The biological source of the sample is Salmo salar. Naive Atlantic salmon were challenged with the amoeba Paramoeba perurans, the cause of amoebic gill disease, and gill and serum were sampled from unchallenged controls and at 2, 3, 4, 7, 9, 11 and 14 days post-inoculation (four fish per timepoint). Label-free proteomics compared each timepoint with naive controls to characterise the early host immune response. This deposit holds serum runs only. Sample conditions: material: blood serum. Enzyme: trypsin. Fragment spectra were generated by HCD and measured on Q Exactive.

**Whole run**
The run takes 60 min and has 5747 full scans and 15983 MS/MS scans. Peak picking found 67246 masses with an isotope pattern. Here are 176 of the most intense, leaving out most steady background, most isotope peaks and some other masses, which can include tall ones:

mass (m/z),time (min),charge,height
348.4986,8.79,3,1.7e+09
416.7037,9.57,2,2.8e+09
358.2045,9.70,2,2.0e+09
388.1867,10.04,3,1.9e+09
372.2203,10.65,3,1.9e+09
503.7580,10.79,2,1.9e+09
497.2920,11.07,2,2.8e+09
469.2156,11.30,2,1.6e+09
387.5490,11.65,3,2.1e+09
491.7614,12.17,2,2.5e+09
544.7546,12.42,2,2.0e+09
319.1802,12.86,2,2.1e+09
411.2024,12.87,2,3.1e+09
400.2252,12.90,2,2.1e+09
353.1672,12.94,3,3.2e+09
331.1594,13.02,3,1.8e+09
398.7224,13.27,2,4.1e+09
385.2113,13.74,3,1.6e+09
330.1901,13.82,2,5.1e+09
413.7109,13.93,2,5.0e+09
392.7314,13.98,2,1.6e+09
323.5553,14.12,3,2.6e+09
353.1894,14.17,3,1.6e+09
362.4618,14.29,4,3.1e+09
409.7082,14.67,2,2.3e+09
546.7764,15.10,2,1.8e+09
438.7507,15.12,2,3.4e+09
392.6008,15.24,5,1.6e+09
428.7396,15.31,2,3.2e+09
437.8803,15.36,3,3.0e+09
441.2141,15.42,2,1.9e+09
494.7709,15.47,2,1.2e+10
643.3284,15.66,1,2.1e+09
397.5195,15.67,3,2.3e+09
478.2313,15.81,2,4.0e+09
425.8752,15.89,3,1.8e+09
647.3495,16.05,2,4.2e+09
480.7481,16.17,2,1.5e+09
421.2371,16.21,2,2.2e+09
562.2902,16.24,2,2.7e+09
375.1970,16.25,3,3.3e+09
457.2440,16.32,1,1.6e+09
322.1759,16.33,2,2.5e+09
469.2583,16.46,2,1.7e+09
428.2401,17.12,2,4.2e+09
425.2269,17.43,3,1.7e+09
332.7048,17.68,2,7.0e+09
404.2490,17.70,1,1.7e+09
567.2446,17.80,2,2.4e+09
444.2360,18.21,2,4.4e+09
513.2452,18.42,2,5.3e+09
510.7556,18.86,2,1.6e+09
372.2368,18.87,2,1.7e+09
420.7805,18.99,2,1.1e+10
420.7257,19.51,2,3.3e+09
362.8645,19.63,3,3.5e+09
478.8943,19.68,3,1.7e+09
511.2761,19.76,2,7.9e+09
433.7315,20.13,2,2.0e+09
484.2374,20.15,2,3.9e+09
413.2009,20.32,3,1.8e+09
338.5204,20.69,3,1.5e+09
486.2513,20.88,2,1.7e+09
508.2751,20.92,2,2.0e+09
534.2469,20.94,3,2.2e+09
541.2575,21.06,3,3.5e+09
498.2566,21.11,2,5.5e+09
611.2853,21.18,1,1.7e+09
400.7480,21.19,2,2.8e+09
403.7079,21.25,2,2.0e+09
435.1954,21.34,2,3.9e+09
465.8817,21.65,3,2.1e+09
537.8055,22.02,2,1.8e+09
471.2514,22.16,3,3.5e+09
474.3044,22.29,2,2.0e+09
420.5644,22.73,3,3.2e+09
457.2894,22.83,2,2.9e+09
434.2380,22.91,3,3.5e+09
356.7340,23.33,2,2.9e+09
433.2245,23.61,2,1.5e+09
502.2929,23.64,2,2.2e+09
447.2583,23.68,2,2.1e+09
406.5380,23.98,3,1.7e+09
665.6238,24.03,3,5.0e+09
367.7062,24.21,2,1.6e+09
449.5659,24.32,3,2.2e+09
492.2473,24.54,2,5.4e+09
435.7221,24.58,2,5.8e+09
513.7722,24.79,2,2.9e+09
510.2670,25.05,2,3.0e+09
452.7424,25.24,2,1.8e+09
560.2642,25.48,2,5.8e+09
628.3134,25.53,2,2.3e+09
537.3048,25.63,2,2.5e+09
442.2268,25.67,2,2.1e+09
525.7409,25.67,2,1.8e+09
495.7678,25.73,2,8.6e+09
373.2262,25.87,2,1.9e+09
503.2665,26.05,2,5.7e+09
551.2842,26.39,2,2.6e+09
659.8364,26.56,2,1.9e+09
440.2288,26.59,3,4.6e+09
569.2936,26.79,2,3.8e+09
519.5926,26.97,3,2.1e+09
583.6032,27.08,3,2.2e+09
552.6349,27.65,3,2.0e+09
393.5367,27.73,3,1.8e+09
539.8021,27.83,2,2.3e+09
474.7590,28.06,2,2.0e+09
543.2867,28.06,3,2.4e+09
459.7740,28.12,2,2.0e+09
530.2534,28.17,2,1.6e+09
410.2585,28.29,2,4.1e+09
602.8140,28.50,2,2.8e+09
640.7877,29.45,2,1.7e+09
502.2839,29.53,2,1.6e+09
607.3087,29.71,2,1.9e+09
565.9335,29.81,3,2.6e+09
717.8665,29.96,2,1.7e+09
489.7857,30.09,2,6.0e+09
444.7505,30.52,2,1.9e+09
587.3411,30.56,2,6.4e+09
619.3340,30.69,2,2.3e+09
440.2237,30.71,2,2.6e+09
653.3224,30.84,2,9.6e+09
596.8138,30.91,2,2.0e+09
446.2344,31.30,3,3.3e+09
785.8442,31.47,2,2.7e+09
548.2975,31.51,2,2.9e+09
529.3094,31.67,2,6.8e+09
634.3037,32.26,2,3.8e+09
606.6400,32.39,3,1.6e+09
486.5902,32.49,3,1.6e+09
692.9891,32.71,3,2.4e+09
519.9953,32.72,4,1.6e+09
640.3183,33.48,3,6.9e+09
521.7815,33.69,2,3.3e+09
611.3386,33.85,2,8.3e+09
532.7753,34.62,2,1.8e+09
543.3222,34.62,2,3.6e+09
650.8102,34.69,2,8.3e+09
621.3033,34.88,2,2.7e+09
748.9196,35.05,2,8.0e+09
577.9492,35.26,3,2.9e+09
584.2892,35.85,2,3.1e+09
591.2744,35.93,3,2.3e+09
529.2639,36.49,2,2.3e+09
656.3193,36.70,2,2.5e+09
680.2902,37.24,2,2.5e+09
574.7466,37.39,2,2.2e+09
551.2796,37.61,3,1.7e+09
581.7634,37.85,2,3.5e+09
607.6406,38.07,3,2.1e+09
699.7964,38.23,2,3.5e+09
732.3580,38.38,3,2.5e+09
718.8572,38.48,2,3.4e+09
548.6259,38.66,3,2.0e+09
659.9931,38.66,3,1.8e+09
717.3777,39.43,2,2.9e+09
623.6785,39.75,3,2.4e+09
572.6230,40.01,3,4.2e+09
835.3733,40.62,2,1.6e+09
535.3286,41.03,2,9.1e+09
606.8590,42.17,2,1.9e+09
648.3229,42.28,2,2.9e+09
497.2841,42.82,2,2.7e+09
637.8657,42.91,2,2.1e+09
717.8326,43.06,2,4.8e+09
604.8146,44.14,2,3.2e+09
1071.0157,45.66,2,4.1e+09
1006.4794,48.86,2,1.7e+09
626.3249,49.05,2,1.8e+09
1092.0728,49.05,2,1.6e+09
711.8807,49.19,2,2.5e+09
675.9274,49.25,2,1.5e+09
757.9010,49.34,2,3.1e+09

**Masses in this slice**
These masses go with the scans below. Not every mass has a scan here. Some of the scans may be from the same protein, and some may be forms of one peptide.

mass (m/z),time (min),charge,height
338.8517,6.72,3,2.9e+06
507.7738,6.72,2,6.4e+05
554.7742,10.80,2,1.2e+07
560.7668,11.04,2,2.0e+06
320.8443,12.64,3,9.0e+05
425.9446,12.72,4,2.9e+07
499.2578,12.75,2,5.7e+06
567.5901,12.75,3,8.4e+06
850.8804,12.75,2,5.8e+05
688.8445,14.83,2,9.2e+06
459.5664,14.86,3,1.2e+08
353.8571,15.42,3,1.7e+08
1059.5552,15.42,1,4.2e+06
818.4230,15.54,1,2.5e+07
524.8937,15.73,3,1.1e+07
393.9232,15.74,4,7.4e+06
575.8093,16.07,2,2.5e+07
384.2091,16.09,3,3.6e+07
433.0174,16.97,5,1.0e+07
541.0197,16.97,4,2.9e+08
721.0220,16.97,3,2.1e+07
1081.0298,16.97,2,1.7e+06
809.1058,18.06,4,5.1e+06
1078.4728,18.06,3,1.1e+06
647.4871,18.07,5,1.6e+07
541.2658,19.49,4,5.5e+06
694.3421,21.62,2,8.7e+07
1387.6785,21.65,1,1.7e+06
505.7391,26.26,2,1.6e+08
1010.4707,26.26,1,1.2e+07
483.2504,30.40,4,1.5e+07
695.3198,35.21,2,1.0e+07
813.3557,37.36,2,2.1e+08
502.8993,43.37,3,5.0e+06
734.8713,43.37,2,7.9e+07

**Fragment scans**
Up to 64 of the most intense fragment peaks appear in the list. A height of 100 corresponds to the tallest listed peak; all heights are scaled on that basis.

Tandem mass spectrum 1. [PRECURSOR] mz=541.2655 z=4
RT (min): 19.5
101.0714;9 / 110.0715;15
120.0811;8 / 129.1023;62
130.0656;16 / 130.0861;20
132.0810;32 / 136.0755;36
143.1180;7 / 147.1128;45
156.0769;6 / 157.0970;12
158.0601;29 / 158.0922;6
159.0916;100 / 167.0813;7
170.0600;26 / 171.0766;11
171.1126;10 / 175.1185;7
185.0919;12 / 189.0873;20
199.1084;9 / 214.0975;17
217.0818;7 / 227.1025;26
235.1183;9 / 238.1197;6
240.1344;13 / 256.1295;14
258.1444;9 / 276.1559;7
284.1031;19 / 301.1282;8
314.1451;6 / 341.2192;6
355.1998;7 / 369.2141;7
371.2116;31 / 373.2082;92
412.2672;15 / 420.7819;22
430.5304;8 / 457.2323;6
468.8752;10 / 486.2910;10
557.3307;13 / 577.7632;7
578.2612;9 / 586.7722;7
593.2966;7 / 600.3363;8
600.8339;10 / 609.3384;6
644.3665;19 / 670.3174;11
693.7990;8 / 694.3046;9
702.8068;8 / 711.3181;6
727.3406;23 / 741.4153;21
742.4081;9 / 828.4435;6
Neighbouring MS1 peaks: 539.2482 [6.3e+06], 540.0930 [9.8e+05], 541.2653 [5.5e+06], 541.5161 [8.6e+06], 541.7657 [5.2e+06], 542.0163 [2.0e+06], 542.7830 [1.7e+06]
Candidates:
#1 WNAQKPHN(+0.98)HGYSPSALPEK - low
#2 WNAQ(+0.98)KPHNHGYSPSALPEK - low
Too few site-determining ions to place the modification firmly.
Source protein: Plasminogen (plg, A0A1S3S8H0)
Explained peaks under the best match:
101.0714,Imm-Q
110.0715,Imm-H
129.1023,y1-H2O+
130.0656,y2-NH3++
130.0861,y1-NH3+
136.0755,Imm-Y
147.1128,y1+
157.0970,SP-CO internal
159.0916,Imm-W
167.0813,SP-H2O internal
185.0919,SP internal
199.1084,PE-CO internal
227.1025,PE internal
235.1183,PH internal
238.1197,PSA-H2O internal
256.1295,PSA internal
258.1444,y2-H2O+
276.1559,y2+
284.1031,b2-NH3+
301.1282,b2+
314.1451,NAQ internal
355.1998,y3-H2O+
369.2141,PSAL internal
371.2116,y7++
373.2082,y3+
486.2910,y4+
557.3307,y5+
577.7632,b10-NH3++
578.2612,b10-NH3++ M+1
593.2966,y11++
644.3665,y6+
702.8068,b12-NH3++
711.3181,b12++
741.4153,y7+
828.4435,y8+

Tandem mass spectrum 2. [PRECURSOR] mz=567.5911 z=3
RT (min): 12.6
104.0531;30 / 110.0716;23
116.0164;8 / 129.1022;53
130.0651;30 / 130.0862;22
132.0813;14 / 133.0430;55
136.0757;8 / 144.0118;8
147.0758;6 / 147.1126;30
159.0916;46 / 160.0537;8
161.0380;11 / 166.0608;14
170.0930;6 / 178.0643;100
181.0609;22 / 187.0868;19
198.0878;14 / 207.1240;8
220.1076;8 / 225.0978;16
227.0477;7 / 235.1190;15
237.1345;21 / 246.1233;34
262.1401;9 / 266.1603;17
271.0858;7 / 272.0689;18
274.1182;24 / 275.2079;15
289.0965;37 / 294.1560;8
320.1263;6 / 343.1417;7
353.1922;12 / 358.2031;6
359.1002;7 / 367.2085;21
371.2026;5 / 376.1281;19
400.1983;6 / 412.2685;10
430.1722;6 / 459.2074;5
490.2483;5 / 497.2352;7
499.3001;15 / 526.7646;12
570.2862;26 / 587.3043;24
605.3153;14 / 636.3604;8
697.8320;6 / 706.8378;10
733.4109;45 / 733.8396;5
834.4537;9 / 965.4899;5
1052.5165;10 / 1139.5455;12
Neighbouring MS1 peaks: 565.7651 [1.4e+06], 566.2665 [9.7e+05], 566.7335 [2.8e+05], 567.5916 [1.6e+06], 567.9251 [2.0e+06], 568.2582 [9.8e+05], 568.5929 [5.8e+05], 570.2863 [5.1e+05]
Candidates:
#1 C(+57.02)QSWSSMTPHSHKK - high
Source protein: Plasminogen (plg, A0A1S3S8H0)
Explained peaks:
104.0531,Imm-M
110.0716,Imm-H
129.1022,y1-H2O+
130.0862,y1-NH3+
133.0430,a1+
147.1126,y1+
159.0916,Imm-W
207.1240,PH-CO internal
225.0978,HS internal
235.1190,PH internal
246.1233,SW-CO internal
266.1603,HK internal
271.0858,b2-H2O+
272.0689,b2-NH3+
274.1182,SW internal
275.2079,y2+
289.0965,b2+
320.1263,SMT internal
353.1922,SHK internal
358.2031,y6-H2O++
359.1002,b3-NH3+
367.2085,y6++
376.1281,b3+
412.2685,y3+
459.2074,PHSH internal
490.2483,HSHK internal
499.3001,y4+
526.7646,y9++
570.2862,y10++
587.3043,PHSHK internal
636.3604,y5+
697.8320,y12-H2O++
706.8378,y12++
733.4109,y6+
834.4537,y7+
965.4899,y8+
1052.5165,y9+
1139.5455,y10+

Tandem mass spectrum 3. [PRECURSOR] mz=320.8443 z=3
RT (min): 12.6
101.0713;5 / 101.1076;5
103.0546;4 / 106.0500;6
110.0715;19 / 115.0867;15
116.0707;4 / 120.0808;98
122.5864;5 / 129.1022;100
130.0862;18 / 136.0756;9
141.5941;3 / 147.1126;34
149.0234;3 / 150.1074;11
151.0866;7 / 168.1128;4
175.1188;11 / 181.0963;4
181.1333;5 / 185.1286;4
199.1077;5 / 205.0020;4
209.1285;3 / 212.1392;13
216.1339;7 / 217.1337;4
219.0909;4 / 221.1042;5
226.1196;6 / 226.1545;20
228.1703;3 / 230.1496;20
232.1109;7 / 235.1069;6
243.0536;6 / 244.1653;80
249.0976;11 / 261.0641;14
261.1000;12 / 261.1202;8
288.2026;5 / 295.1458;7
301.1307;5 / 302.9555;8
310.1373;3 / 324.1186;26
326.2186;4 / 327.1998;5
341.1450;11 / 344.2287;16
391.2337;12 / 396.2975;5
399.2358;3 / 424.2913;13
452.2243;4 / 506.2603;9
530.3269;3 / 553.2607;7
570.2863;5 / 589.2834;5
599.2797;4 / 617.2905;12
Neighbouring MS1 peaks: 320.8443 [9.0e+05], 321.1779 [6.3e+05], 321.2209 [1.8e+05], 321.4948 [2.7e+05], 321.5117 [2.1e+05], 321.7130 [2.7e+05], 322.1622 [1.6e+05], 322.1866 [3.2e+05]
Candidates:
#1 KTPQDFPK - high
Source protein: Plasminogen (plg, A0A1S3S8H0)
Explained peaks:
101.0713,Imm-Q
101.1076,a1+
120.0808,Imm-F
122.5864,y2++
129.1022,y1-H2O+
130.0862,y1-NH3+
147.1126,y1+
181.0963,TP-H2O internal
199.1077,TP internal
212.1392,b2-H2O+
226.1196,PQ internal
226.1545,y2-H2O+
230.1496,b2+
244.1653,y2+
327.1998,b3+
341.1450,PQD internal
391.2337,y3+
506.2603,y4+
553.2607,b5-NH3+
570.2863,b5+
617.2905,y5-NH3+

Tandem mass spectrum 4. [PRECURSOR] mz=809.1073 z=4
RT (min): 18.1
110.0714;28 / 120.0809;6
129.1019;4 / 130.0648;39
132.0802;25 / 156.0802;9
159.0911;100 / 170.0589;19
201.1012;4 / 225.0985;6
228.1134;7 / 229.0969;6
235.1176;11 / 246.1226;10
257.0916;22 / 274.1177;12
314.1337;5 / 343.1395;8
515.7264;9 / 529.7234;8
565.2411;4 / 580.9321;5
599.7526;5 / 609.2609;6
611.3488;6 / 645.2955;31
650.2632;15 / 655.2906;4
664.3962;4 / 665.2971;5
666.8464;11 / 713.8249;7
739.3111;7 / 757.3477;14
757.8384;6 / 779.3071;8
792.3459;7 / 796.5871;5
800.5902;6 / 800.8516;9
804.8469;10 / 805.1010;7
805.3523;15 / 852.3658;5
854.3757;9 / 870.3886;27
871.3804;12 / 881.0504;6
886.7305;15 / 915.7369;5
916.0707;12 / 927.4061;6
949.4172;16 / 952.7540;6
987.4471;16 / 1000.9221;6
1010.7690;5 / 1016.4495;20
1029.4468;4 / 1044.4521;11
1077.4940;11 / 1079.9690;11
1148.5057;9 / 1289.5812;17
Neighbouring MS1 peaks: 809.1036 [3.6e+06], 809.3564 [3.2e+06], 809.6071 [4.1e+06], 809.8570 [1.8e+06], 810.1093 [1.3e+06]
Candidates:
#1 WSSQSPHQHASFNPESHPDKGLESNNC(+57.02)R - high
Source protein: Plasminogen (plg, A0A1S3S8H0)
Explained peaks:
110.0714,Imm-H
120.0809,Imm-F
159.0911,Imm-W
225.0985,y3++
235.1176,PH internal
246.1226,a2+
274.1177,b2+
314.1337,PES internal
343.1395,b3-H2O+
529.7234,b9-NH3++
565.2411,b10-NH3++
645.2955,y11++
650.2632,y5+
655.2906,b6-H2O+
713.8249,y12++
739.3111,b13-NH3++
757.3477,y13++
779.3071,y6+
792.3459,b7-H2O+
804.8469,prec-NH3++++
805.1010,prec-NH3++++ M+1
805.3523,prec-NH3++++ M+2
852.3658,b15-NH3++
854.3757,y22+++
870.3886,y15++
886.7305,y23+++
915.7369,y24+++
916.0707,y24+++ M+1
927.4061,y16++
949.4172,y8+
987.4471,y26+++
1016.4495,y27+++
1044.4521,y18++
1077.4940,y9+
1079.9690,y19++
1148.5057,y20++
1289.5812,y11+

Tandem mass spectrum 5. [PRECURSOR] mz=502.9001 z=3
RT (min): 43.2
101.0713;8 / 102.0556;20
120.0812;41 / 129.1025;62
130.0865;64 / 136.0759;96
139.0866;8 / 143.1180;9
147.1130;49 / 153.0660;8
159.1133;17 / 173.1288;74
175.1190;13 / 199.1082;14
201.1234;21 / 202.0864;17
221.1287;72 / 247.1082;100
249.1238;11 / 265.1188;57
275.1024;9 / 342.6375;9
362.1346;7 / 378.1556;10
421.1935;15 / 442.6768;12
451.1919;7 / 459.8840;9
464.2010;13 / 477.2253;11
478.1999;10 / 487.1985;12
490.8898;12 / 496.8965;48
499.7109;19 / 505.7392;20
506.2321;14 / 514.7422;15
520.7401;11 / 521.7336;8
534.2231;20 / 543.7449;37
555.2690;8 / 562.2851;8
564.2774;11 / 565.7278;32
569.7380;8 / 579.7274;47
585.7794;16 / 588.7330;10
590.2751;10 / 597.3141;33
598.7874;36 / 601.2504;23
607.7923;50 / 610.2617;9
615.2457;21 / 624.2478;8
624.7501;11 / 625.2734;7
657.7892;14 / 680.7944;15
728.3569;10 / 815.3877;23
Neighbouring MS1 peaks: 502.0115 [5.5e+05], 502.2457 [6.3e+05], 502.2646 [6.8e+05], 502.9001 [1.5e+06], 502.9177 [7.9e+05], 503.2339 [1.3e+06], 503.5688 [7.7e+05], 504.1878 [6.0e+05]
Candidates:
#1 EYSVGTVLEC(+57.02)AIK with a potassium ion in place of a proton (+37.956 Da); the site is not settled - low
Source protein: Plasminogen (plg, A0A1S3S8H0), if the peptide is right
Explained peaks:
102.0556,a1+
129.1025,y1-H2O+
130.0865,y1-NH3+
136.0759,Imm-Y
147.1130,y1+
265.1188,a2+
275.1024,b2-H2O+
362.1346,b3-H2O+
459.8840,y12+++
477.2253,y8-H2O++
496.8965,prec-H2O+++
505.7392,y9-H2O++
506.2321,y9-NH3++
514.7422,y9++
555.2690,y10-H2O++
564.2774,y10++
598.7874,y11-H2O++
607.7923,y11++

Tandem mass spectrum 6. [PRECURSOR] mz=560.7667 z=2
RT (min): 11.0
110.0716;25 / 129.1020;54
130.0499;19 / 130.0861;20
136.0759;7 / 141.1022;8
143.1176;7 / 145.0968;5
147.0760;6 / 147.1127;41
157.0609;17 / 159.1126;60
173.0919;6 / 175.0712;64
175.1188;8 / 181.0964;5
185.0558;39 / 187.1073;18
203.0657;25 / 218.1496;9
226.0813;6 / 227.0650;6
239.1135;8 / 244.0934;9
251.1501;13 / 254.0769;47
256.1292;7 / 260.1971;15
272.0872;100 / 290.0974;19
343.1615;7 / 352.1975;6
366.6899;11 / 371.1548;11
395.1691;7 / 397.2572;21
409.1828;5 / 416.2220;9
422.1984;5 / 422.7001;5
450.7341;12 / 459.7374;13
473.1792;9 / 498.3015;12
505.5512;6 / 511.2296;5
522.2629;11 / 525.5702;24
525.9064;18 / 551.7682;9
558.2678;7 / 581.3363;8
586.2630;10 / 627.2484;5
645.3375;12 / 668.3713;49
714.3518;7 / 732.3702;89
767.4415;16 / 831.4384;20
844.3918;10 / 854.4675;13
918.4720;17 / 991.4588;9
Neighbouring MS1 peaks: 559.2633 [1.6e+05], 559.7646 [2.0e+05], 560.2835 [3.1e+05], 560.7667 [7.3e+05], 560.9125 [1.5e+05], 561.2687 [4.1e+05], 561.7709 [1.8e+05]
Candidates:
#1 DSSVSM(+15.99)THLK - high
Source protein: Uncharacterized protein isoform X1 (LOC106606764, A0ABM3EY48)
Explained peaks:
110.0716,Imm-H
129.1020,y1-H2O+
130.0861,y1-NH3+
147.1127,y1+
159.1126,SV-CO internal
175.0712,a2+
185.0558,b2-H2O+
187.1073,SV internal
203.0657,b2+
239.1135,TH internal
251.1501,HL internal
260.1971,y2+
272.0872,b3-H2O+
290.0974,b3+
352.1975,THL internal
366.6899,y6++
371.1548,b4-H2O+
397.2572,y3+
416.2220,y7++
450.7341,y8-H2O++
459.7374,y8++
473.1792,SM(+15.99)TH internal
498.3015,y4+
551.7682,prec-H2O++
581.3363,y5-CH4SO+
645.3375,y5+
668.3713,y6-CH4SO+
714.3518,y6-H2O+
732.3702,y6+
767.4415,y7-CH4SO+
831.4384,y7+
854.4675,y8-CH4SO+
918.4720,y8+

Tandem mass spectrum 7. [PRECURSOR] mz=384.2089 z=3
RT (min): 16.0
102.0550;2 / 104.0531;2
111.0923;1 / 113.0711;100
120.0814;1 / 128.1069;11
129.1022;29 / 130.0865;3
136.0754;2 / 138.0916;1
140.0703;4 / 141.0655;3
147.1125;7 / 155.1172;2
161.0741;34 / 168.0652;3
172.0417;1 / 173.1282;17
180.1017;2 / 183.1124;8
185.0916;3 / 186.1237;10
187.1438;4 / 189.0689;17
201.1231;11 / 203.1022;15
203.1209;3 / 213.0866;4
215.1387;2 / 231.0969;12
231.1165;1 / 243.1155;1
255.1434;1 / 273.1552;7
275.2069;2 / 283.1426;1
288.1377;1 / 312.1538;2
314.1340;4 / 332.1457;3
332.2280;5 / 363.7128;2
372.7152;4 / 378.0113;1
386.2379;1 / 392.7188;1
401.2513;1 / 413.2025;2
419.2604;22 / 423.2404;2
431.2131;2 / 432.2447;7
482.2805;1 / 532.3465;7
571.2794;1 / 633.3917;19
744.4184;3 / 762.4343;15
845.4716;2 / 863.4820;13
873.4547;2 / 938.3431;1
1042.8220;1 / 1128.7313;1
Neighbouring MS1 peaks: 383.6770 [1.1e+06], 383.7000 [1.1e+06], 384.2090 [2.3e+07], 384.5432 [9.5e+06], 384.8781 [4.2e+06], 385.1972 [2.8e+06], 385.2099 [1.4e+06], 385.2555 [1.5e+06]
Candidates:
#1 GMVTETISGKK - high
Source protein: Plasminogen (plg, A0A1S3S8H0)
Explained peaks:
102.0550,Imm-E
104.0531,Imm-M
129.1022,y1-H2O+
130.0865,y1-NH3+
147.1125,y1+
161.0741,a2+
189.0689,b2+
255.1434,SGK-H2O internal
273.1552,SGK internal
275.2069,y2+
288.1377,b3+
314.1340,TET-H2O internal
332.1457,TET internal
332.2280,y3+
372.7152,y7-H2O++
386.2379,ISGK internal
401.2513,y4-H2O+
419.2604,y4+
423.2404,y8-H2O++
431.2131,VTET internal
432.2447,y8++
532.3465,y5+
633.3917,y6+
744.4184,y7-H2O+
762.4343,y7+
845.4716,y8-H2O+
863.4820,y8+

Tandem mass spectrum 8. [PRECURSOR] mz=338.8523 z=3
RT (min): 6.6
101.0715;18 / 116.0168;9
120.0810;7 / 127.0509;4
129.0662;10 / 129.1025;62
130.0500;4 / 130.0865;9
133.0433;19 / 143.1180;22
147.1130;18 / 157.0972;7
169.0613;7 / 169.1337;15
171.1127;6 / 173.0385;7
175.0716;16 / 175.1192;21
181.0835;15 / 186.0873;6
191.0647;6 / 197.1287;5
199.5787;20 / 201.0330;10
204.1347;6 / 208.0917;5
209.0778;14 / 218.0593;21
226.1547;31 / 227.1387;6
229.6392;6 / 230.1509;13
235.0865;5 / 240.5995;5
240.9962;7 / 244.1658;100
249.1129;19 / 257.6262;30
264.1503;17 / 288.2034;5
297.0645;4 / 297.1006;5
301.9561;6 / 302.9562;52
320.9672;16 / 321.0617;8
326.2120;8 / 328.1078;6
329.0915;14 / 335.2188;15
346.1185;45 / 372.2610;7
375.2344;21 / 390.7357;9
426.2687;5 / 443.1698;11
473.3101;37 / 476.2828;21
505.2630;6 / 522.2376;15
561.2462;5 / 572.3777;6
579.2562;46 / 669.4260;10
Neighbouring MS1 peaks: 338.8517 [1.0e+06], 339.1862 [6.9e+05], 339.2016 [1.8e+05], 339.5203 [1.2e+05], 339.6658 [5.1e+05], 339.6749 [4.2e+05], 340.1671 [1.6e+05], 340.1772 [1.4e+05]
Candidates:
#1 C(+57.02)GQPVTKPK - high
Source protein: Plasminogen (plg, A0A1S3S8H0)
Explained peaks:
101.0715,Imm-Q
129.1025,y1-H2O+
130.0865,y1-NH3+
133.0433,a1+
147.1130,y1+
218.0593,b2+
226.1547,y2-H2O+
227.1387,y2-NH3+
244.1658,y2+
326.2120,y6-H2O++
328.1078,b3-H2O+
329.0915,b3-NH3+
335.2188,y6++
346.1185,b3+
372.2610,y3+
390.7357,y7-NH3++
426.2687,PVTK internal
443.1698,b4+
473.3101,y4+
572.3777,y5+
669.4260,y6+

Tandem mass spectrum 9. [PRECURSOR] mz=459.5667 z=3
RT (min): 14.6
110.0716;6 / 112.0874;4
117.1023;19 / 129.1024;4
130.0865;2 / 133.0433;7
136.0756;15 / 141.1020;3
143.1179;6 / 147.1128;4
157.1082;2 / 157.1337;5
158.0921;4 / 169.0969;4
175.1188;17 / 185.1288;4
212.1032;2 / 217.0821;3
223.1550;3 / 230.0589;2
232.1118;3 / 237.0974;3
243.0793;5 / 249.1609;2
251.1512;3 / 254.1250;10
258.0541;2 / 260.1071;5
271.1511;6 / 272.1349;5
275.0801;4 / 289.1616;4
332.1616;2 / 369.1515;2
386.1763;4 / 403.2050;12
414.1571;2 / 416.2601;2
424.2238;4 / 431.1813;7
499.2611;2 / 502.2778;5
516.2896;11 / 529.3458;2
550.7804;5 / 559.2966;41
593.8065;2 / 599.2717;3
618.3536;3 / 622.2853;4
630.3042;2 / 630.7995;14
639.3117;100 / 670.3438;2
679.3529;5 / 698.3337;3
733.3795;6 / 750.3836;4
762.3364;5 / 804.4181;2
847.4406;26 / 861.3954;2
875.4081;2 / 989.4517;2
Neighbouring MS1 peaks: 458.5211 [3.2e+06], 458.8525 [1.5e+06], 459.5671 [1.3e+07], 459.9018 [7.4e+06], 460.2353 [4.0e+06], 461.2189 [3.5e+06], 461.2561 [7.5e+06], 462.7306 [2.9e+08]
Candidates:
#1 VC(+57.02)NRPAYLNNR - high
Source protein: Plasminogen (plg, A0A1S3S8H0)
Explained peaks:
112.0874,Imm-R-NH3
133.0433,Imm-C(cam)
136.0756,Imm-Y
141.1020,PA-CO internal
157.1082,y1-H2O+
158.0921,y1-NH3+
169.0969,PA internal
175.1188,y1+
232.1118,a2+
260.1071,b2+
271.1511,y2-H2O+
272.1349,y2-NH3+
275.0801,C(+57.02)N internal
289.1616,y2+
332.1616,PAY internal
386.1763,y3-NH3+
403.2050,y3+
424.2238,y7++
431.1813,C(+57.02)NR internal
499.2611,y4-NH3+
502.2778,y8++
516.2896,y4+
550.7804,y9-NH3++
559.2966,y9++
630.7995,y10-NH3++
639.3117,y10++
670.3438,a6+
679.3529,y5+
698.3337,b6+
750.3836,y6+
847.4406,y7+
861.3954,b7+

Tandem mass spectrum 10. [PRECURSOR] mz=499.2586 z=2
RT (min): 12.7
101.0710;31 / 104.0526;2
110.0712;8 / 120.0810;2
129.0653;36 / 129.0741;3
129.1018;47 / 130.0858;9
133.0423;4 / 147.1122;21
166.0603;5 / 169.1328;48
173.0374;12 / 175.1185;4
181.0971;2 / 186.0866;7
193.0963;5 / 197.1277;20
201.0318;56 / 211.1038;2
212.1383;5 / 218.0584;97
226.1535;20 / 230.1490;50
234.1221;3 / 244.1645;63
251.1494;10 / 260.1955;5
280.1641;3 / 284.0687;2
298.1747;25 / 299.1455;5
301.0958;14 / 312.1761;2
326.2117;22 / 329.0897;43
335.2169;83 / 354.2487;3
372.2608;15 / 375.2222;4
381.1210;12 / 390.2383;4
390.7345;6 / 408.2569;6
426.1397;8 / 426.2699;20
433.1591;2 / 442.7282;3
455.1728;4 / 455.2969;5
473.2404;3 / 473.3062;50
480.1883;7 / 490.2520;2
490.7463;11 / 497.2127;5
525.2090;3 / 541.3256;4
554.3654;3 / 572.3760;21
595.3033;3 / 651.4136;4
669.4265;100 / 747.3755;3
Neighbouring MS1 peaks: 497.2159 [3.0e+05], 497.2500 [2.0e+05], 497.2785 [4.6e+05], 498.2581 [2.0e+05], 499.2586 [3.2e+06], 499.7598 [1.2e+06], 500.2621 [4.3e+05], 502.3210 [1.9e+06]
Compared with scan 8, the neutral mass is about 17.03 Da lighter. Recurring here: scan 8's b2+, y1+, y2+, y3+, y4+, y5+, y6+ and y6++. Moved by the same mass: scan 8's b3+ to 329.0897, b4+ to 426.1397.
Candidates:
#1 C(+57.02)GQ(-17.03)PVTKPK - medium
Source protein: Plasminogen (plg, A0A1S3S8H0), if the peptide is right
Explained peaks:
129.1018,y1-H2O+
130.0858,y1-NH3+
133.0423,a1+
147.1122,y1+
169.1328,PV-CO internal
197.1277,PV internal
212.1383,TK-H2O internal
218.0584,b2+
226.1535,y2-H2O+
230.1490,TK internal
244.1645,y2+
280.1641,PVT-H2O internal
298.1747,PVT internal
301.0958,a3+
326.2117,y6-H2O++
329.0897,b3+
335.2169,y6++
354.2487,y3-H2O+
372.2608,y3+
390.7345,y7++
426.1397,b4+
426.2699,PVTK internal
455.2969,y4-H2O+
473.3062,y4+
490.2520,prec-H2O++
490.7463,prec-NH3++
497.2127,a5+
525.2090,b5+
554.3654,y5-H2O+
572.3760,y5+
651.4136,y6-H2O+
669.4265,y6+

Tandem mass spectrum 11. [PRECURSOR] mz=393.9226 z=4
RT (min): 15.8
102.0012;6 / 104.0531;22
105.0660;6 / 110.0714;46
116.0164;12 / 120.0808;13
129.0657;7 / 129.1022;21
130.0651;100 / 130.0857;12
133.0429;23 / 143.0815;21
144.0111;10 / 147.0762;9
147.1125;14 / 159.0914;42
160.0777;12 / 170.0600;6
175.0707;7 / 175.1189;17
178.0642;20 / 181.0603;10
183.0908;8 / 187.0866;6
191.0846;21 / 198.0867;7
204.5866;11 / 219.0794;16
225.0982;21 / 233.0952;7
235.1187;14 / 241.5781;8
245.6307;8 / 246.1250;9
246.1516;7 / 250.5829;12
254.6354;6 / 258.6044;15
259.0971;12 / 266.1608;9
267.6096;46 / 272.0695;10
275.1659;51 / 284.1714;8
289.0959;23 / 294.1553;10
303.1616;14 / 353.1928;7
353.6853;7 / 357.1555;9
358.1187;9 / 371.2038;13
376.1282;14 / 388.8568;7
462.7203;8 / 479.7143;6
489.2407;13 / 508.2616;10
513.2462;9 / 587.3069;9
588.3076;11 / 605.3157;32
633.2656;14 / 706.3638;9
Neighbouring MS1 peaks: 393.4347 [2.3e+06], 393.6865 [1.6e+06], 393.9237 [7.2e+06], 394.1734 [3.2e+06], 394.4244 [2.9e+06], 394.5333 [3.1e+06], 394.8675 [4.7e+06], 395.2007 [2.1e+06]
Compared with scan 2, this peptide measures about 128.09 Da lighter. The peaks in common include that scan's b2+, b3+ and y1+. Moved by the same mass, divided by the ion's charge: scan 2's y3+ to 284.1714 (y2+ here), y4+ to 371.2038 (y3+ here), y5+ to 508.2616 (y4+ here), y6+ to 605.3157 (y5+ here), y6++ to 303.1616 (y5++ here).
Candidates:
#1 C(+57.02)QSWSSMTPHSHK - high
Source protein: Plasminogen (plg, A0A1S3S8H0)
Explained peaks:
104.0531,Imm-M
110.0714,Imm-H
129.1022,y1-H2O+
130.0857,y1-NH3+
133.0429,a1+
147.1125,y1+
159.0914,Imm-W
245.6307,y4-H2O++
246.1250,y4-NH3++
254.6354,y4++
266.1608,y2-H2O+
272.0695,b2-NH3+
284.1714,y2+
289.0959,b2+
294.1553,y5-H2O++
303.1616,y5++
353.1928,y3-H2O+
353.6853,y6++
358.1187,b3-H2O+
371.2038,y3+
376.1282,b3+
462.7203,y8++
508.2616,y4+
587.3069,y5-H2O+
605.3157,y5+
706.3638,y6+

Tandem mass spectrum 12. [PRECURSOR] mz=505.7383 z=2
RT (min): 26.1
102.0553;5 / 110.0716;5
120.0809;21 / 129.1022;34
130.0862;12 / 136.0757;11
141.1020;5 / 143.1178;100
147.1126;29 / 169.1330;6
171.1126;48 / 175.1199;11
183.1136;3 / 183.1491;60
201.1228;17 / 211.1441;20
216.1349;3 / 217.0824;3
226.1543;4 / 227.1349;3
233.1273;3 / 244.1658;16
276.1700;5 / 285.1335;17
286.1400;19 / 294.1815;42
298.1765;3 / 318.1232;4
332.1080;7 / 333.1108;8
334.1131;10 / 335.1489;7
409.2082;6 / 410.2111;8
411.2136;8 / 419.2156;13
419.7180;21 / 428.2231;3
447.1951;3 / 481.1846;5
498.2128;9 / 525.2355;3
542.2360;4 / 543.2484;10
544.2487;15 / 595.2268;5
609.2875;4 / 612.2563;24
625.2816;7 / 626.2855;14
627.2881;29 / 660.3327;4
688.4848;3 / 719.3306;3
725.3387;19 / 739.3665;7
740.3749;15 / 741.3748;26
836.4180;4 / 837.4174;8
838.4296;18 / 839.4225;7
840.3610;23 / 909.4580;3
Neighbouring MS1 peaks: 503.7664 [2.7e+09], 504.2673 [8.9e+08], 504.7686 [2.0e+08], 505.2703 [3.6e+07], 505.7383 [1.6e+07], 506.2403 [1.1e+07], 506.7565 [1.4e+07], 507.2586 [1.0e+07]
Candidates:
#1 GLDLNYC(+57.02)R - high
Source protein: Plasminogen (plg, A0A1S3S8H0)
Explained peaks:
136.0757,Imm-Y
143.1178,a2+
171.1126,b2+
175.1199,y1+
286.1400,b3+
318.1232,y2-NH3+
335.1489,y2+
481.1846,y3-NH3+
498.2128,y3+
595.2268,y4-NH3+
612.2563,y4+
725.3387,y5+
840.3610,y6+

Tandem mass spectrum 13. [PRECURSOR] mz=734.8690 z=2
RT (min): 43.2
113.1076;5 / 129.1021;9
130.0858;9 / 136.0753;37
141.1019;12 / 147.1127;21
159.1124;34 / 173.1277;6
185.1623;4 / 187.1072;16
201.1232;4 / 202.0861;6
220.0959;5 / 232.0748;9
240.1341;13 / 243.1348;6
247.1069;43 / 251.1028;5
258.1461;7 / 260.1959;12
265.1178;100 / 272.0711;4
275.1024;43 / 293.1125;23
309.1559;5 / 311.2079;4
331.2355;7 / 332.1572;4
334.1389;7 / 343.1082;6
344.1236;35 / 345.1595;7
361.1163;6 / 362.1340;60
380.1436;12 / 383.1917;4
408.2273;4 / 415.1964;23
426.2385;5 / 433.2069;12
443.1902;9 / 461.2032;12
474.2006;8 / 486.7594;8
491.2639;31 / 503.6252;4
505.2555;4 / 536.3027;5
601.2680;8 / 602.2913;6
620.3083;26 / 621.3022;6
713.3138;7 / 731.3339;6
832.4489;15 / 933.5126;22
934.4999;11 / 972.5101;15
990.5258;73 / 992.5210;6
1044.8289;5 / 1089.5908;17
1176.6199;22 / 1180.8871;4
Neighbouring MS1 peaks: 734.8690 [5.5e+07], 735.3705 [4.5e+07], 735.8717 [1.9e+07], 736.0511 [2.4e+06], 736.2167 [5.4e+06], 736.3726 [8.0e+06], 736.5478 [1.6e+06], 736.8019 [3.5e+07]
Candidates:
#1 EYSVGTVLEC(+57.02)AIK - high
Source protein: Plasminogen (plg, A0A1S3S8H0)
Explained peaks:
129.1021,y1-H2O+
130.0858,y1-NH3+
136.0753,Imm-Y
147.1127,y1+
159.1124,SV-CO internal
173.1277,TV-CO internal
187.1072,SV internal
201.1232,TV internal
232.0748,C(+57.02)A internal
240.1341,VGT-H2O internal
243.1348,LE internal
251.1028,YS internal
258.1461,VGT internal
260.1959,y2+
265.1178,a2+
275.1024,b2-H2O+
293.1125,b2+
331.2355,y3+
343.1082,EC(+57.02)A-H2O internal
345.1595,C(+57.02)AI internal
361.1163,EC(+57.02)A internal
362.1340,b3-H2O+
380.1436,b3+
461.2032,b4-H2O+
474.2006,LEC(+57.02)A internal
486.7594,y9-H2O++
491.2639,y4+
536.3027,y10-H2O++
602.2913,y5-H2O+
620.3083,y5+
832.4489,y7+
933.5126,y8+
972.5101,y9-H2O+
990.5258,y9+
1089.5908,y10+
1176.6199,y11+

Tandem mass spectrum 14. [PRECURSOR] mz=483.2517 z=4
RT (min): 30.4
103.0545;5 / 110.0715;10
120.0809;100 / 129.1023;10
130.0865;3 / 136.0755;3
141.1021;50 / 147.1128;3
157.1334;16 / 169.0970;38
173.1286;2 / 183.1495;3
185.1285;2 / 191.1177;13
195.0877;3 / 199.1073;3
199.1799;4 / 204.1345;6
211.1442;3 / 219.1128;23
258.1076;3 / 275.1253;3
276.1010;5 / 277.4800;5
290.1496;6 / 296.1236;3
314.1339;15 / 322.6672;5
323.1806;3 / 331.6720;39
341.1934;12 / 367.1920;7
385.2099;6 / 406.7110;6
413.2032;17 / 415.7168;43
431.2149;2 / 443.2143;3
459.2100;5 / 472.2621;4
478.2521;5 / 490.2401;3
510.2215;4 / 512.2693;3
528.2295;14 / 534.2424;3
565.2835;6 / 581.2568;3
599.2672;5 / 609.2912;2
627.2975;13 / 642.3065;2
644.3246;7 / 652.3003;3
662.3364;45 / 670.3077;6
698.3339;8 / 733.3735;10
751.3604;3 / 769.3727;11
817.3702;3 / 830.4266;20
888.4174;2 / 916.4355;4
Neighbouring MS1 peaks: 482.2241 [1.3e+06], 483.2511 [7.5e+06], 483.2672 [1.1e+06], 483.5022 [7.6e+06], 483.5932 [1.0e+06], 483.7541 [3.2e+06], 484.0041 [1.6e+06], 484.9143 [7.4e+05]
Candidates:
#1 VPTDVDAAFAIPAPSHHGK - medium
Explained peaks:
110.0715,Imm-H
120.0809,Imm-F
129.1023,y1-H2O+
130.0865,y1-NH3+
141.1021,PA-CO internal
147.1128,y1+
157.1334,AI-CO internal
169.0970,PA internal
183.1495,IP-CO internal
185.1285,AI internal
191.1177,AF-CO internal
195.0877,HG internal
199.1073,PT internal
204.1345,y2+
211.1442,IP internal
219.1128,AF internal
258.1076,DAA internal
275.1253,HH internal
277.4800,y8+++
290.1496,AAF internal
296.1236,PTD-H2O internal
314.1339,PTD internal
322.6672,y6-H2O++
323.1806,y3-H2O+
331.6720,y6++
341.1934,y3+
367.1920,y7++
385.2099,a4+
406.7110,y8-H2O++
413.2032,b4+
415.7168,y8++
459.2100,PSHH internal
472.2621,y9++
478.2521,y4+
490.2401,PAPSH internal
512.2693,b5+
528.2295,PTDVD internal
565.2835,y5+
599.2672,PTDVDA internal
609.2912,b6-H2O+
627.2975,b6+
644.3246,y6-H2O+
662.3364,y6+
698.3339,b7+
733.3735,y7+
751.3604,b8-H2O+
769.3727,b8+
830.4266,y8+
916.4355,b9+

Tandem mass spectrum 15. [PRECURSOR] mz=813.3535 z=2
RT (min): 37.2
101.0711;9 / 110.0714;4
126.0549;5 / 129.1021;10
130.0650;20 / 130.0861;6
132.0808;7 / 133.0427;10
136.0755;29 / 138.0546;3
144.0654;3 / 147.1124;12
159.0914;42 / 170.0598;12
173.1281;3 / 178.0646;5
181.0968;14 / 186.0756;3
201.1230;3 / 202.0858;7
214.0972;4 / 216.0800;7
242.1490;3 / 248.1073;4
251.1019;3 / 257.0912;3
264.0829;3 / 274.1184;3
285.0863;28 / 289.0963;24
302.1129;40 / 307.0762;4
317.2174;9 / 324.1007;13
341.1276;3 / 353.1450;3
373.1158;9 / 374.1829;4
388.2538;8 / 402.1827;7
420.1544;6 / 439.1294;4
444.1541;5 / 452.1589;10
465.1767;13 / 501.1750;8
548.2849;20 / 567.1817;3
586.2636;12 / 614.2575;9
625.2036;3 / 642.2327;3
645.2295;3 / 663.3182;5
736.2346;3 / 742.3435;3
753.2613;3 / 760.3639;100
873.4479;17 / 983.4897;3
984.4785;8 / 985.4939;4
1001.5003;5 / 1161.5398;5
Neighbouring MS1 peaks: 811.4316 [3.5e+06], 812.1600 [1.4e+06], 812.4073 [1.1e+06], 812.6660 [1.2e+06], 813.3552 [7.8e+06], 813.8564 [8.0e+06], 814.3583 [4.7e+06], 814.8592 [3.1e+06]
Candidates:
#1 WDYC(+57.02)QIPDC(+57.02)AGLK - high
Source protein: Plasminogen (plg, A0A1S3S8H0)
Explained peaks:
101.0711,Imm-Q
129.1021,y1-H2O+
130.0861,y1-NH3+
133.0427,Imm-C(cam)
136.0755,Imm-Y
147.1124,y1+
159.0914,Imm-W
242.1490,QI internal
274.1184,a2+
289.0963,C(+57.02)Q internal
302.1129,b2+
317.2174,y3+
324.1007,YC(+57.02) internal
373.1158,PDC(+57.02) internal
388.2538,y4+
402.1827,C(+57.02)QI internal
439.1294,DYC(+57.02) internal
444.1541,PDC(+57.02)A internal
452.1589,YC(+57.02)Q internal
465.1767,b3+
501.1750,PDC(+57.02)AG internal
548.2849,y5+
567.1817,DYC(+57.02)Q internal
614.2575,PDC(+57.02)AGL internal
625.2036,b4+
663.3182,y6+
736.2346,b5-NH3+
753.2613,b5+
760.3639,y7+
873.4479,y8+
983.4897,y9-H2O+
984.4785,y9-NH3+
1001.5003,y9+
1161.5398,y10+

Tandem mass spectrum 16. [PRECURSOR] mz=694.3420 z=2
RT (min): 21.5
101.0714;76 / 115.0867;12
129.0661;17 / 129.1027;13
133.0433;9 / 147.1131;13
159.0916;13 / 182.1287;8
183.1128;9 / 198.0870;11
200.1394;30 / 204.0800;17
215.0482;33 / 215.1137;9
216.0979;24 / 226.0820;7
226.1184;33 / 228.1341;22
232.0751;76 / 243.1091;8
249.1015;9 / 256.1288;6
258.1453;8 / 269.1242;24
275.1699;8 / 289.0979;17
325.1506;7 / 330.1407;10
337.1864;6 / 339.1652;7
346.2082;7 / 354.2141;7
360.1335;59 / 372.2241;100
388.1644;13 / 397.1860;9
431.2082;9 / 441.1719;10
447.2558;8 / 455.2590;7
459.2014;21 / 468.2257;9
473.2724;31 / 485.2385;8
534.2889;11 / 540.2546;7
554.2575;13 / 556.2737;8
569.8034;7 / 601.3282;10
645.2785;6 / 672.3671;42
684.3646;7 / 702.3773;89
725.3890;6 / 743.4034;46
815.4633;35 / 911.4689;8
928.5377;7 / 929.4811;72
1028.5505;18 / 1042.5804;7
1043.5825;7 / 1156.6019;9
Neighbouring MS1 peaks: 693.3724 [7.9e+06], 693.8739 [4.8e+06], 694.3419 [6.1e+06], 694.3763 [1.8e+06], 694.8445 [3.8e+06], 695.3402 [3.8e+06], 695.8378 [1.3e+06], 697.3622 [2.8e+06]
Candidates:
#1 AC(+57.02)QVWAAQTPQK - high
Source protein: Plasminogen (plg, A0A1S3S8H0)
Explained peaks:
101.0714,Imm-Q
129.1027,y1-H2O+
133.0433,Imm-C(cam)
147.1131,y1+
159.0916,Imm-W
200.1394,QV-CO internal
204.0800,a2+
226.1184,PQ internal
228.1341,QV internal
232.0751,b2+
258.1453,y2-NH3+
275.1699,y2+
289.0979,C(+57.02)Q internal
354.2141,y3-H2O+
360.1335,b3+
372.2241,y3+
388.1644,C(+57.02)QV internal
431.2082,a4+
455.2590,y4-H2O+
459.2014,b4+
473.2724,y4+
569.8034,y10-H2O++
601.3282,y5+
645.2785,b5+
672.3671,y6+
725.3890,y7-H2O+
743.4034,y7+
911.4689,y8-H2O+
929.4811,y8+
1028.5505,y9+
1156.6019,y10+
Probable second peptide in the scan: GASQNIIPASTGAAK, 2+, precursor 693.37. Ions: b2+ 129.0661, b3+ 216.0979, y4+ 346.2082, y5+ 447.2558, y6+ 534.2889, b7+ 684.3646, y8+ 702.3773, y9+ 815.4633, y11+ 1042.5804

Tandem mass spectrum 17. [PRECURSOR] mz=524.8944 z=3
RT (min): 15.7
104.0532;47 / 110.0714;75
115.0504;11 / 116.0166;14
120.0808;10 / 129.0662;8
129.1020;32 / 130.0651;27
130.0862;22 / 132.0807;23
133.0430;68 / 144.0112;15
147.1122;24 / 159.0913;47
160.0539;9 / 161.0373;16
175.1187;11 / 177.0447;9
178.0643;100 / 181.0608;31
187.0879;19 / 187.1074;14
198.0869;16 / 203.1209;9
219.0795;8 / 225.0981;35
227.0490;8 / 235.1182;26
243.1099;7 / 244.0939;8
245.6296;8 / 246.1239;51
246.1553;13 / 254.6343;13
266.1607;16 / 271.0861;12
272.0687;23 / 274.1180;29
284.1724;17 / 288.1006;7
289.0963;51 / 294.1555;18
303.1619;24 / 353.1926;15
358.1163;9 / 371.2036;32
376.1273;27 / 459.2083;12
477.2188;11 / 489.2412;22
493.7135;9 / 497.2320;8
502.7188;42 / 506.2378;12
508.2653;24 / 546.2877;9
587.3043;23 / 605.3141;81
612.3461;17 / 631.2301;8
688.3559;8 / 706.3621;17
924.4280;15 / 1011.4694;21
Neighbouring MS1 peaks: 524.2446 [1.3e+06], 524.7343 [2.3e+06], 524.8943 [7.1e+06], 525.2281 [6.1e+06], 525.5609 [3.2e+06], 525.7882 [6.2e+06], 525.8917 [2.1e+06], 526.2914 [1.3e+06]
The same neutral mass as scan 11, in a different charge state and at about the same time. Shared peaks include scan 11's y1+, y2+, y3+, y4+, y4++, y5+, y5++ and y6+.
Candidates:
#1 C(+57.02)QSWSSMTPHSHK - high
Source protein: Plasminogen (plg, A0A1S3S8H0)
Explained peaks:
104.0532,Imm-M
110.0714,Imm-H
129.1020,y1-H2O+
130.0862,y1-NH3+
133.0430,a1+
147.1122,y1+
159.0913,Imm-W
219.0795,SM internal
225.0981,HS internal
235.1182,PH internal
245.6296,y4-H2O++
246.1239,y4-NH3++
254.6343,y4++
266.1607,y2-H2O+
271.0861,b2-H2O+
272.0687,b2-NH3+
274.1180,SW internal
284.1724,y2+
289.0963,b2+
294.1555,y5-H2O++
303.1619,y5++
353.1926,y3-H2O+
358.1163,b3-H2O+
371.2036,y3+
376.1273,b3+
459.2083,PHSH internal
497.2320,y9-H2O++
506.2378,y9++
508.2653,y4+
587.3043,y5-H2O+
605.3141,y5+
631.2301,b5-H2O+
688.3559,y6-H2O+
706.3621,y6+
924.4280,y8+
1011.4694,y9+

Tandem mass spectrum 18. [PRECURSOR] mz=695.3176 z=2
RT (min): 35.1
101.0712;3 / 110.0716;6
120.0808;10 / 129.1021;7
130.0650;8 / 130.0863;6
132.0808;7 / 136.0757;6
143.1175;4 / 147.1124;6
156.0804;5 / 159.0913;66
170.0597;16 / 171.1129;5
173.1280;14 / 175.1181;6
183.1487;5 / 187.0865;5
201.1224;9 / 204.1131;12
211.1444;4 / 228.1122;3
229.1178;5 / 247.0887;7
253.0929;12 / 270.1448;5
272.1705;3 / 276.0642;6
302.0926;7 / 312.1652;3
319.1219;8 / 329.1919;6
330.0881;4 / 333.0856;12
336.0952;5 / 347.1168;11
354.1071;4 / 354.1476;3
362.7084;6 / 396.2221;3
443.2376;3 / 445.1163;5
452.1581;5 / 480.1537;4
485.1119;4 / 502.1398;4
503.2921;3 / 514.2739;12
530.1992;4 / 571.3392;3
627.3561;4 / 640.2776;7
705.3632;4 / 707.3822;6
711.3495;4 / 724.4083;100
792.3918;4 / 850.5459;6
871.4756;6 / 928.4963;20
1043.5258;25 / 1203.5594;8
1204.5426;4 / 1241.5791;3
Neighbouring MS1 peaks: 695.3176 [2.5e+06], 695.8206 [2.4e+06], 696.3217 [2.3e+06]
Candidates:
#1 WC(+57.02)DGFPIANGPR - fairly high
Source protein: Carbonic anhydrase (CAHZ, B5X3I8)
Explained peaks:
120.0808,Imm-F
159.0913,Imm-W
175.1181,y1+
183.1487,PI-CO internal
211.1444,PI internal
272.1705,y2+
276.0642,C(+57.02)D internal
312.1652,y3-NH3+
319.1219,a2+
329.1919,y3+
333.0856,C(+57.02)DG internal
347.1168,b2+
362.7084,y7++
396.2221,PIAN internal
443.2376,y4+
480.1537,C(+57.02)DGF internal
514.2739,y5+
627.3561,y6+
707.3822,y7-NH3+
724.4083,y7+
871.4756,y8+
928.4963,y9+
1043.5258,y10+
1203.5594,y11+

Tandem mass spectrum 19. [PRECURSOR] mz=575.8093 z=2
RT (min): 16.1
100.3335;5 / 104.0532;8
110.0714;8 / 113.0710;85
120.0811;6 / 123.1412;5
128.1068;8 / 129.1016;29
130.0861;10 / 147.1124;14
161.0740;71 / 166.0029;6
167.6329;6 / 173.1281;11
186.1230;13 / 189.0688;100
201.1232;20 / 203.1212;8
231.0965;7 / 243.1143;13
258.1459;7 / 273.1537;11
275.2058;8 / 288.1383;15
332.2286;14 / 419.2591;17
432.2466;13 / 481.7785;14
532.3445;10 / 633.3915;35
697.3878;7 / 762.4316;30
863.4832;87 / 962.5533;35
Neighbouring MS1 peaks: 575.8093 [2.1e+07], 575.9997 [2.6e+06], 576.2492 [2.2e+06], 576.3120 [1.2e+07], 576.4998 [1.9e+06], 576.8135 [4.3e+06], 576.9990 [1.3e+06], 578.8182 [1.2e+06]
The same neutral mass as scan 7, in a different charge state and at about the same time. Shared peaks include scan 7's y2+, y3+, y4+, y5+, y6+, y7+, y8+ and y8++.
Candidates:
#1 GMVTETISGKK - high
Source protein: Plasminogen (plg, A0A1S3S8H0)
Explained peaks:
104.0532,Imm-M
129.1016,y1-H2O+
130.0861,y1-NH3+
147.1124,y1+
161.0740,a2+
173.1281,VT-CO internal
186.1230,GK internal
189.0688,b2+
201.1232,VT internal
231.0965,TE internal
258.1459,ISG internal
273.1537,SGK internal
275.2058,y2+
288.1383,b3+
332.2286,y3+
419.2591,y4+
432.2466,y8++
481.7785,y9++
532.3445,y5+
633.3915,y6+
762.4316,y7+
863.4832,y8+
962.5533,y9+

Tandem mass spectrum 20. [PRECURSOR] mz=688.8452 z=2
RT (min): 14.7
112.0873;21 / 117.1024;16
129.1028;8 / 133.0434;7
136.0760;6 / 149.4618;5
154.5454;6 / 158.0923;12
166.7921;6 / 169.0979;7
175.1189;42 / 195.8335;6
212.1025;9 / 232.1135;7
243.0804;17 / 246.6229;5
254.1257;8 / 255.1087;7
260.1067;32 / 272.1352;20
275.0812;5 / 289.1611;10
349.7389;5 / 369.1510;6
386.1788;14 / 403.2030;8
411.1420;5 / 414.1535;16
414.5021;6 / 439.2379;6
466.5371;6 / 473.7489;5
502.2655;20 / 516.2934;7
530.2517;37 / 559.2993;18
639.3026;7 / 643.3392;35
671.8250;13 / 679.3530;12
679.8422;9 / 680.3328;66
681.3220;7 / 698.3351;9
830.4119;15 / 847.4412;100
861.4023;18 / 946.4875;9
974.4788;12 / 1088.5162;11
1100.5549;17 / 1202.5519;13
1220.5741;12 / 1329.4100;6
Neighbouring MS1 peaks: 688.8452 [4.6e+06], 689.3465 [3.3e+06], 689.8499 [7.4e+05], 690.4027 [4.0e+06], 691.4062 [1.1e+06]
The same neutral mass as scan 9, in a different charge state and at about the same time. Shared peaks include scan 9's y2+, y3+, y4+, y5+, y7+, y8++, y9++ and y10++.
Candidates:
#1 VC(+57.02)NRPAYLNNR - high
Source protein: Plasminogen (plg, A0A1S3S8H0)
Explained peaks:
112.0873,Imm-R-NH3
133.0434,Imm-C(cam)
136.0760,Imm-Y
158.0923,y1-NH3+
169.0979,PA internal
175.1189,y1+
232.1135,a2+
260.1067,b2+
272.1352,y2-NH3+
275.0812,C(+57.02)N internal
289.1611,y2+
386.1788,y3-NH3+
403.2030,y3+
439.2379,NRPA internal
502.2655,y8++
516.2934,y4+
530.2517,b4+
559.2993,y9++
639.3026,y10++
679.3530,y5+
679.8422,prec-H2O++
680.3328,prec-NH3++
681.3220,b6-NH3+
698.3351,b6+
830.4119,y7-NH3+
847.4412,y7+
861.4023,b7+
946.4875,a8+
974.4788,b8+
1088.5162,b9+
1100.5549,y9-NH3+
1202.5519,b10+

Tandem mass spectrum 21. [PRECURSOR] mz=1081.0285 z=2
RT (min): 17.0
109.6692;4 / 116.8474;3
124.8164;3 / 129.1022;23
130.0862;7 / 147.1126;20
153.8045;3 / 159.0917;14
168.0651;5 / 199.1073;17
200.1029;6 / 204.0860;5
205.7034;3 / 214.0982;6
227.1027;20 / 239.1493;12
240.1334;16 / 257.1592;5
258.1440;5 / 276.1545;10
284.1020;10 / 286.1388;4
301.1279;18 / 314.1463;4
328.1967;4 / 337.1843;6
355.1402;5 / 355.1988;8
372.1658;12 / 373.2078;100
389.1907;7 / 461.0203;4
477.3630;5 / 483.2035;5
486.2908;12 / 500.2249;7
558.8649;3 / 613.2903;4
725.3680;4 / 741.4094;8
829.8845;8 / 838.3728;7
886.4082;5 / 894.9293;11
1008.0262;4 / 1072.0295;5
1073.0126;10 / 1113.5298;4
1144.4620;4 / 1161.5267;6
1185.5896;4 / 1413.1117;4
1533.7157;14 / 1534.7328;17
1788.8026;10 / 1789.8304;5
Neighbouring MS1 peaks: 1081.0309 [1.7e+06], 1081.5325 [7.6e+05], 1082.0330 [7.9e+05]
Candidates:
#1 WNAQKPHNHGYSPSALPEK - high
Source protein: Plasminogen (plg, A0A1S3S8H0)
Explained peaks:
129.1022,y1-H2O+
130.0862,y1-NH3+
147.1126,y1+
159.0917,Imm-W
199.1073,PE-CO internal
200.1029,AQ internal
227.1027,PE internal
257.1592,QK internal
258.1440,y2-H2O+
276.1545,y2+
284.1020,b2-NH3+
301.1279,b2+
314.1463,NAQ internal
328.1967,AQK internal
355.1402,b3-NH3+
355.1988,y3-H2O+
372.1658,b3+
373.2078,y3+
483.2035,b4-NH3+
486.2908,y4+
500.2249,b4+
725.3680,b6+
741.4094,y7+
829.8845,b15-NH3++
886.4082,b16-NH3++
894.9293,b16++
1072.0295,prec-H2O++
1113.5298,b9+
1185.5896,y11+

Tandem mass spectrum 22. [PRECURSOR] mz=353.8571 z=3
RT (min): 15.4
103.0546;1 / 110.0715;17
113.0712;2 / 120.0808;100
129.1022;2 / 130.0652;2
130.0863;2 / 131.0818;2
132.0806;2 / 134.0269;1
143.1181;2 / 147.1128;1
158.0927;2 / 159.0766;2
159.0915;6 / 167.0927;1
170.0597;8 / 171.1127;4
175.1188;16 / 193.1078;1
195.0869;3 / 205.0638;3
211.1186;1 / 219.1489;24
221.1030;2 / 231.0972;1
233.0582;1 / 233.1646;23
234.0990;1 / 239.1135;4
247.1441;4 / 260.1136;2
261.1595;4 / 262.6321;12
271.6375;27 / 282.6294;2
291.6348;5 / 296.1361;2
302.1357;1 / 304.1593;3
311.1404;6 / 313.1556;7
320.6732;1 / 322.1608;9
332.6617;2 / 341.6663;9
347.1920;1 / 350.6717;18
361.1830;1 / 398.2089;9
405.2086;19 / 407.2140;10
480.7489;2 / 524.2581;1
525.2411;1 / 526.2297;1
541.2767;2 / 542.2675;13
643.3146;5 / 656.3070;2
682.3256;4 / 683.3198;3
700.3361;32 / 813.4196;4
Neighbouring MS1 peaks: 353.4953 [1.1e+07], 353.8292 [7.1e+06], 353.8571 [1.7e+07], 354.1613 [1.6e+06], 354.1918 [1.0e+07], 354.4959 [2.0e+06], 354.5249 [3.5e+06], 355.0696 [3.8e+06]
Candidates:
#1 VFLGTHTER - high
Source protein: Plasminogen (plg, A0A1S3S8H0)
Explained peaks:
110.0715,Imm-H
120.0808,Imm-F
131.0818,GT-CO internal
143.1181,LG-CO internal
158.0927,y1-NH3+
159.0766,GT internal
171.1127,LG internal
175.1188,y1+
211.1186,TH-CO internal
219.1489,a2+
221.1030,TH-H2O internal
231.0972,TE internal
233.1646,FL-CO internal
239.1135,TH internal
247.1441,b2+
261.1595,FL internal
262.6321,y4-H2O++
271.6375,y4++
296.1361,GTH internal
304.1593,y2+
313.1556,y5-H2O++
322.1608,y5++
341.6663,y6-H2O++
350.6717,y6++
398.2089,y7-H2O++
405.2086,y3+
407.2140,y7++
480.7489,y8++
524.2581,y4-H2O+
525.2411,y4-NH3+
542.2675,y4+
643.3146,y5+
682.3256,y6-H2O+
700.3361,y6+
813.4196,y7+

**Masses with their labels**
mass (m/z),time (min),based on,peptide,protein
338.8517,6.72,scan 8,C(+57.02)GQPVTKPK,plg
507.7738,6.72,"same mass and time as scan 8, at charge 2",C(+57.02)GQPVTKPK,plg
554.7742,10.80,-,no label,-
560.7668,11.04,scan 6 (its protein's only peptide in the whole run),DSSVSM(+15.99)THLK,Uncharacterized protein isoform X1 (A0ABM3EY48) (rests on one peptide)
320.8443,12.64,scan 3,KTPQDFPK,plg
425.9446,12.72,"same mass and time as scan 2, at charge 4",C(+57.02)QSWSSMTPHSHKK,plg
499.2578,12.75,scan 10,C(+57.02)GQ(-17.03)PVTKPK (uncertain),"plg, if the peptide is right"
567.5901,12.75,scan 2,C(+57.02)QSWSSMTPHSHKK,plg
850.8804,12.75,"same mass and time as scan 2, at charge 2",C(+57.02)QSWSSMTPHSHKK,plg
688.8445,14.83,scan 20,VC(+57.02)NRPAYLNNR,plg
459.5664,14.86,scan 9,VC(+57.02)NRPAYLNNR,plg
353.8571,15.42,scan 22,VFLGTHTER,plg
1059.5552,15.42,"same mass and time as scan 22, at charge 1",VFLGTHTER,plg
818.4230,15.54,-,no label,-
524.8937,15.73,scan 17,C(+57.02)QSWSSMTPHSHK,plg
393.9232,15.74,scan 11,C(+57.02)QSWSSMTPHSHK,plg
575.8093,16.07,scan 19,GMVTETISGKK,plg
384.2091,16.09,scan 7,GMVTETISGKK,plg
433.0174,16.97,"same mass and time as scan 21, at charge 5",WNAQKPHNHGYSPSALPEK,plg
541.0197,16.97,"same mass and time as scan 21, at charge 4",WNAQKPHNHGYSPSALPEK,plg
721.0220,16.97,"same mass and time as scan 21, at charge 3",WNAQKPHNHGYSPSALPEK,plg
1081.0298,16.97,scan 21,WNAQKPHNHGYSPSALPEK,plg
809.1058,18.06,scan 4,WSSQSPHQHASFNPESHPDKGLESNNC(+57.02)R,plg
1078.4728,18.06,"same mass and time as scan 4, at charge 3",WSSQSPHQHASFNPESHPDKGLESNNC(+57.02)R,plg
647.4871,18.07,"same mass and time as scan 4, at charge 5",WSSQSPHQHASFNPESHPDKGLESNNC(+57.02)R,plg
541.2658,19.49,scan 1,WNAQKPHN(+0.98)HGYSPSALPEK (site uncertain),plg
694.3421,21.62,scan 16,AC(+57.02)QVWAAQTPQK,plg
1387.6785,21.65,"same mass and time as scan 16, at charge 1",AC(+57.02)QVWAAQTPQK,plg
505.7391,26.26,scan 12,GLDLNYC(+57.02)R,plg
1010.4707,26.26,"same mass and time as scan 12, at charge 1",GLDLNYC(+57.02)R,plg
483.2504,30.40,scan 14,VPTDVDAAFAIPAPSHHGK (uncertain),-
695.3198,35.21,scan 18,WC(+57.02)DGFPIANGPR,CAHZ
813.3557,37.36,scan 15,WDYC(+57.02)QIPDC(+57.02)AGLK,plg
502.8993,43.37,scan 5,"EYSVGTVLEC(+57.02)AIK plus a potassium ion in place of a proton (+37.956 Da), site not determined (only a guess)","plg, if the peptide is right"
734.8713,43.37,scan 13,EYSVGTVLEC(+57.02)AIK,plg

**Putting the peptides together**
- Scans 1, 2, 3, 4, 7, 8, 9, 11, 12, 13, 15, 16, 17, 19, 20, 21 and 22: 13 peptides of Plasminogen (plg, A0A1S3S8H0). These scans cover residues 39-51, 208-226, 294-305, 317-324, 379-410, 501-528, 548-569, 629-637 and 722-732 of its 805 residues. Scans 5 and 10 may belong here too.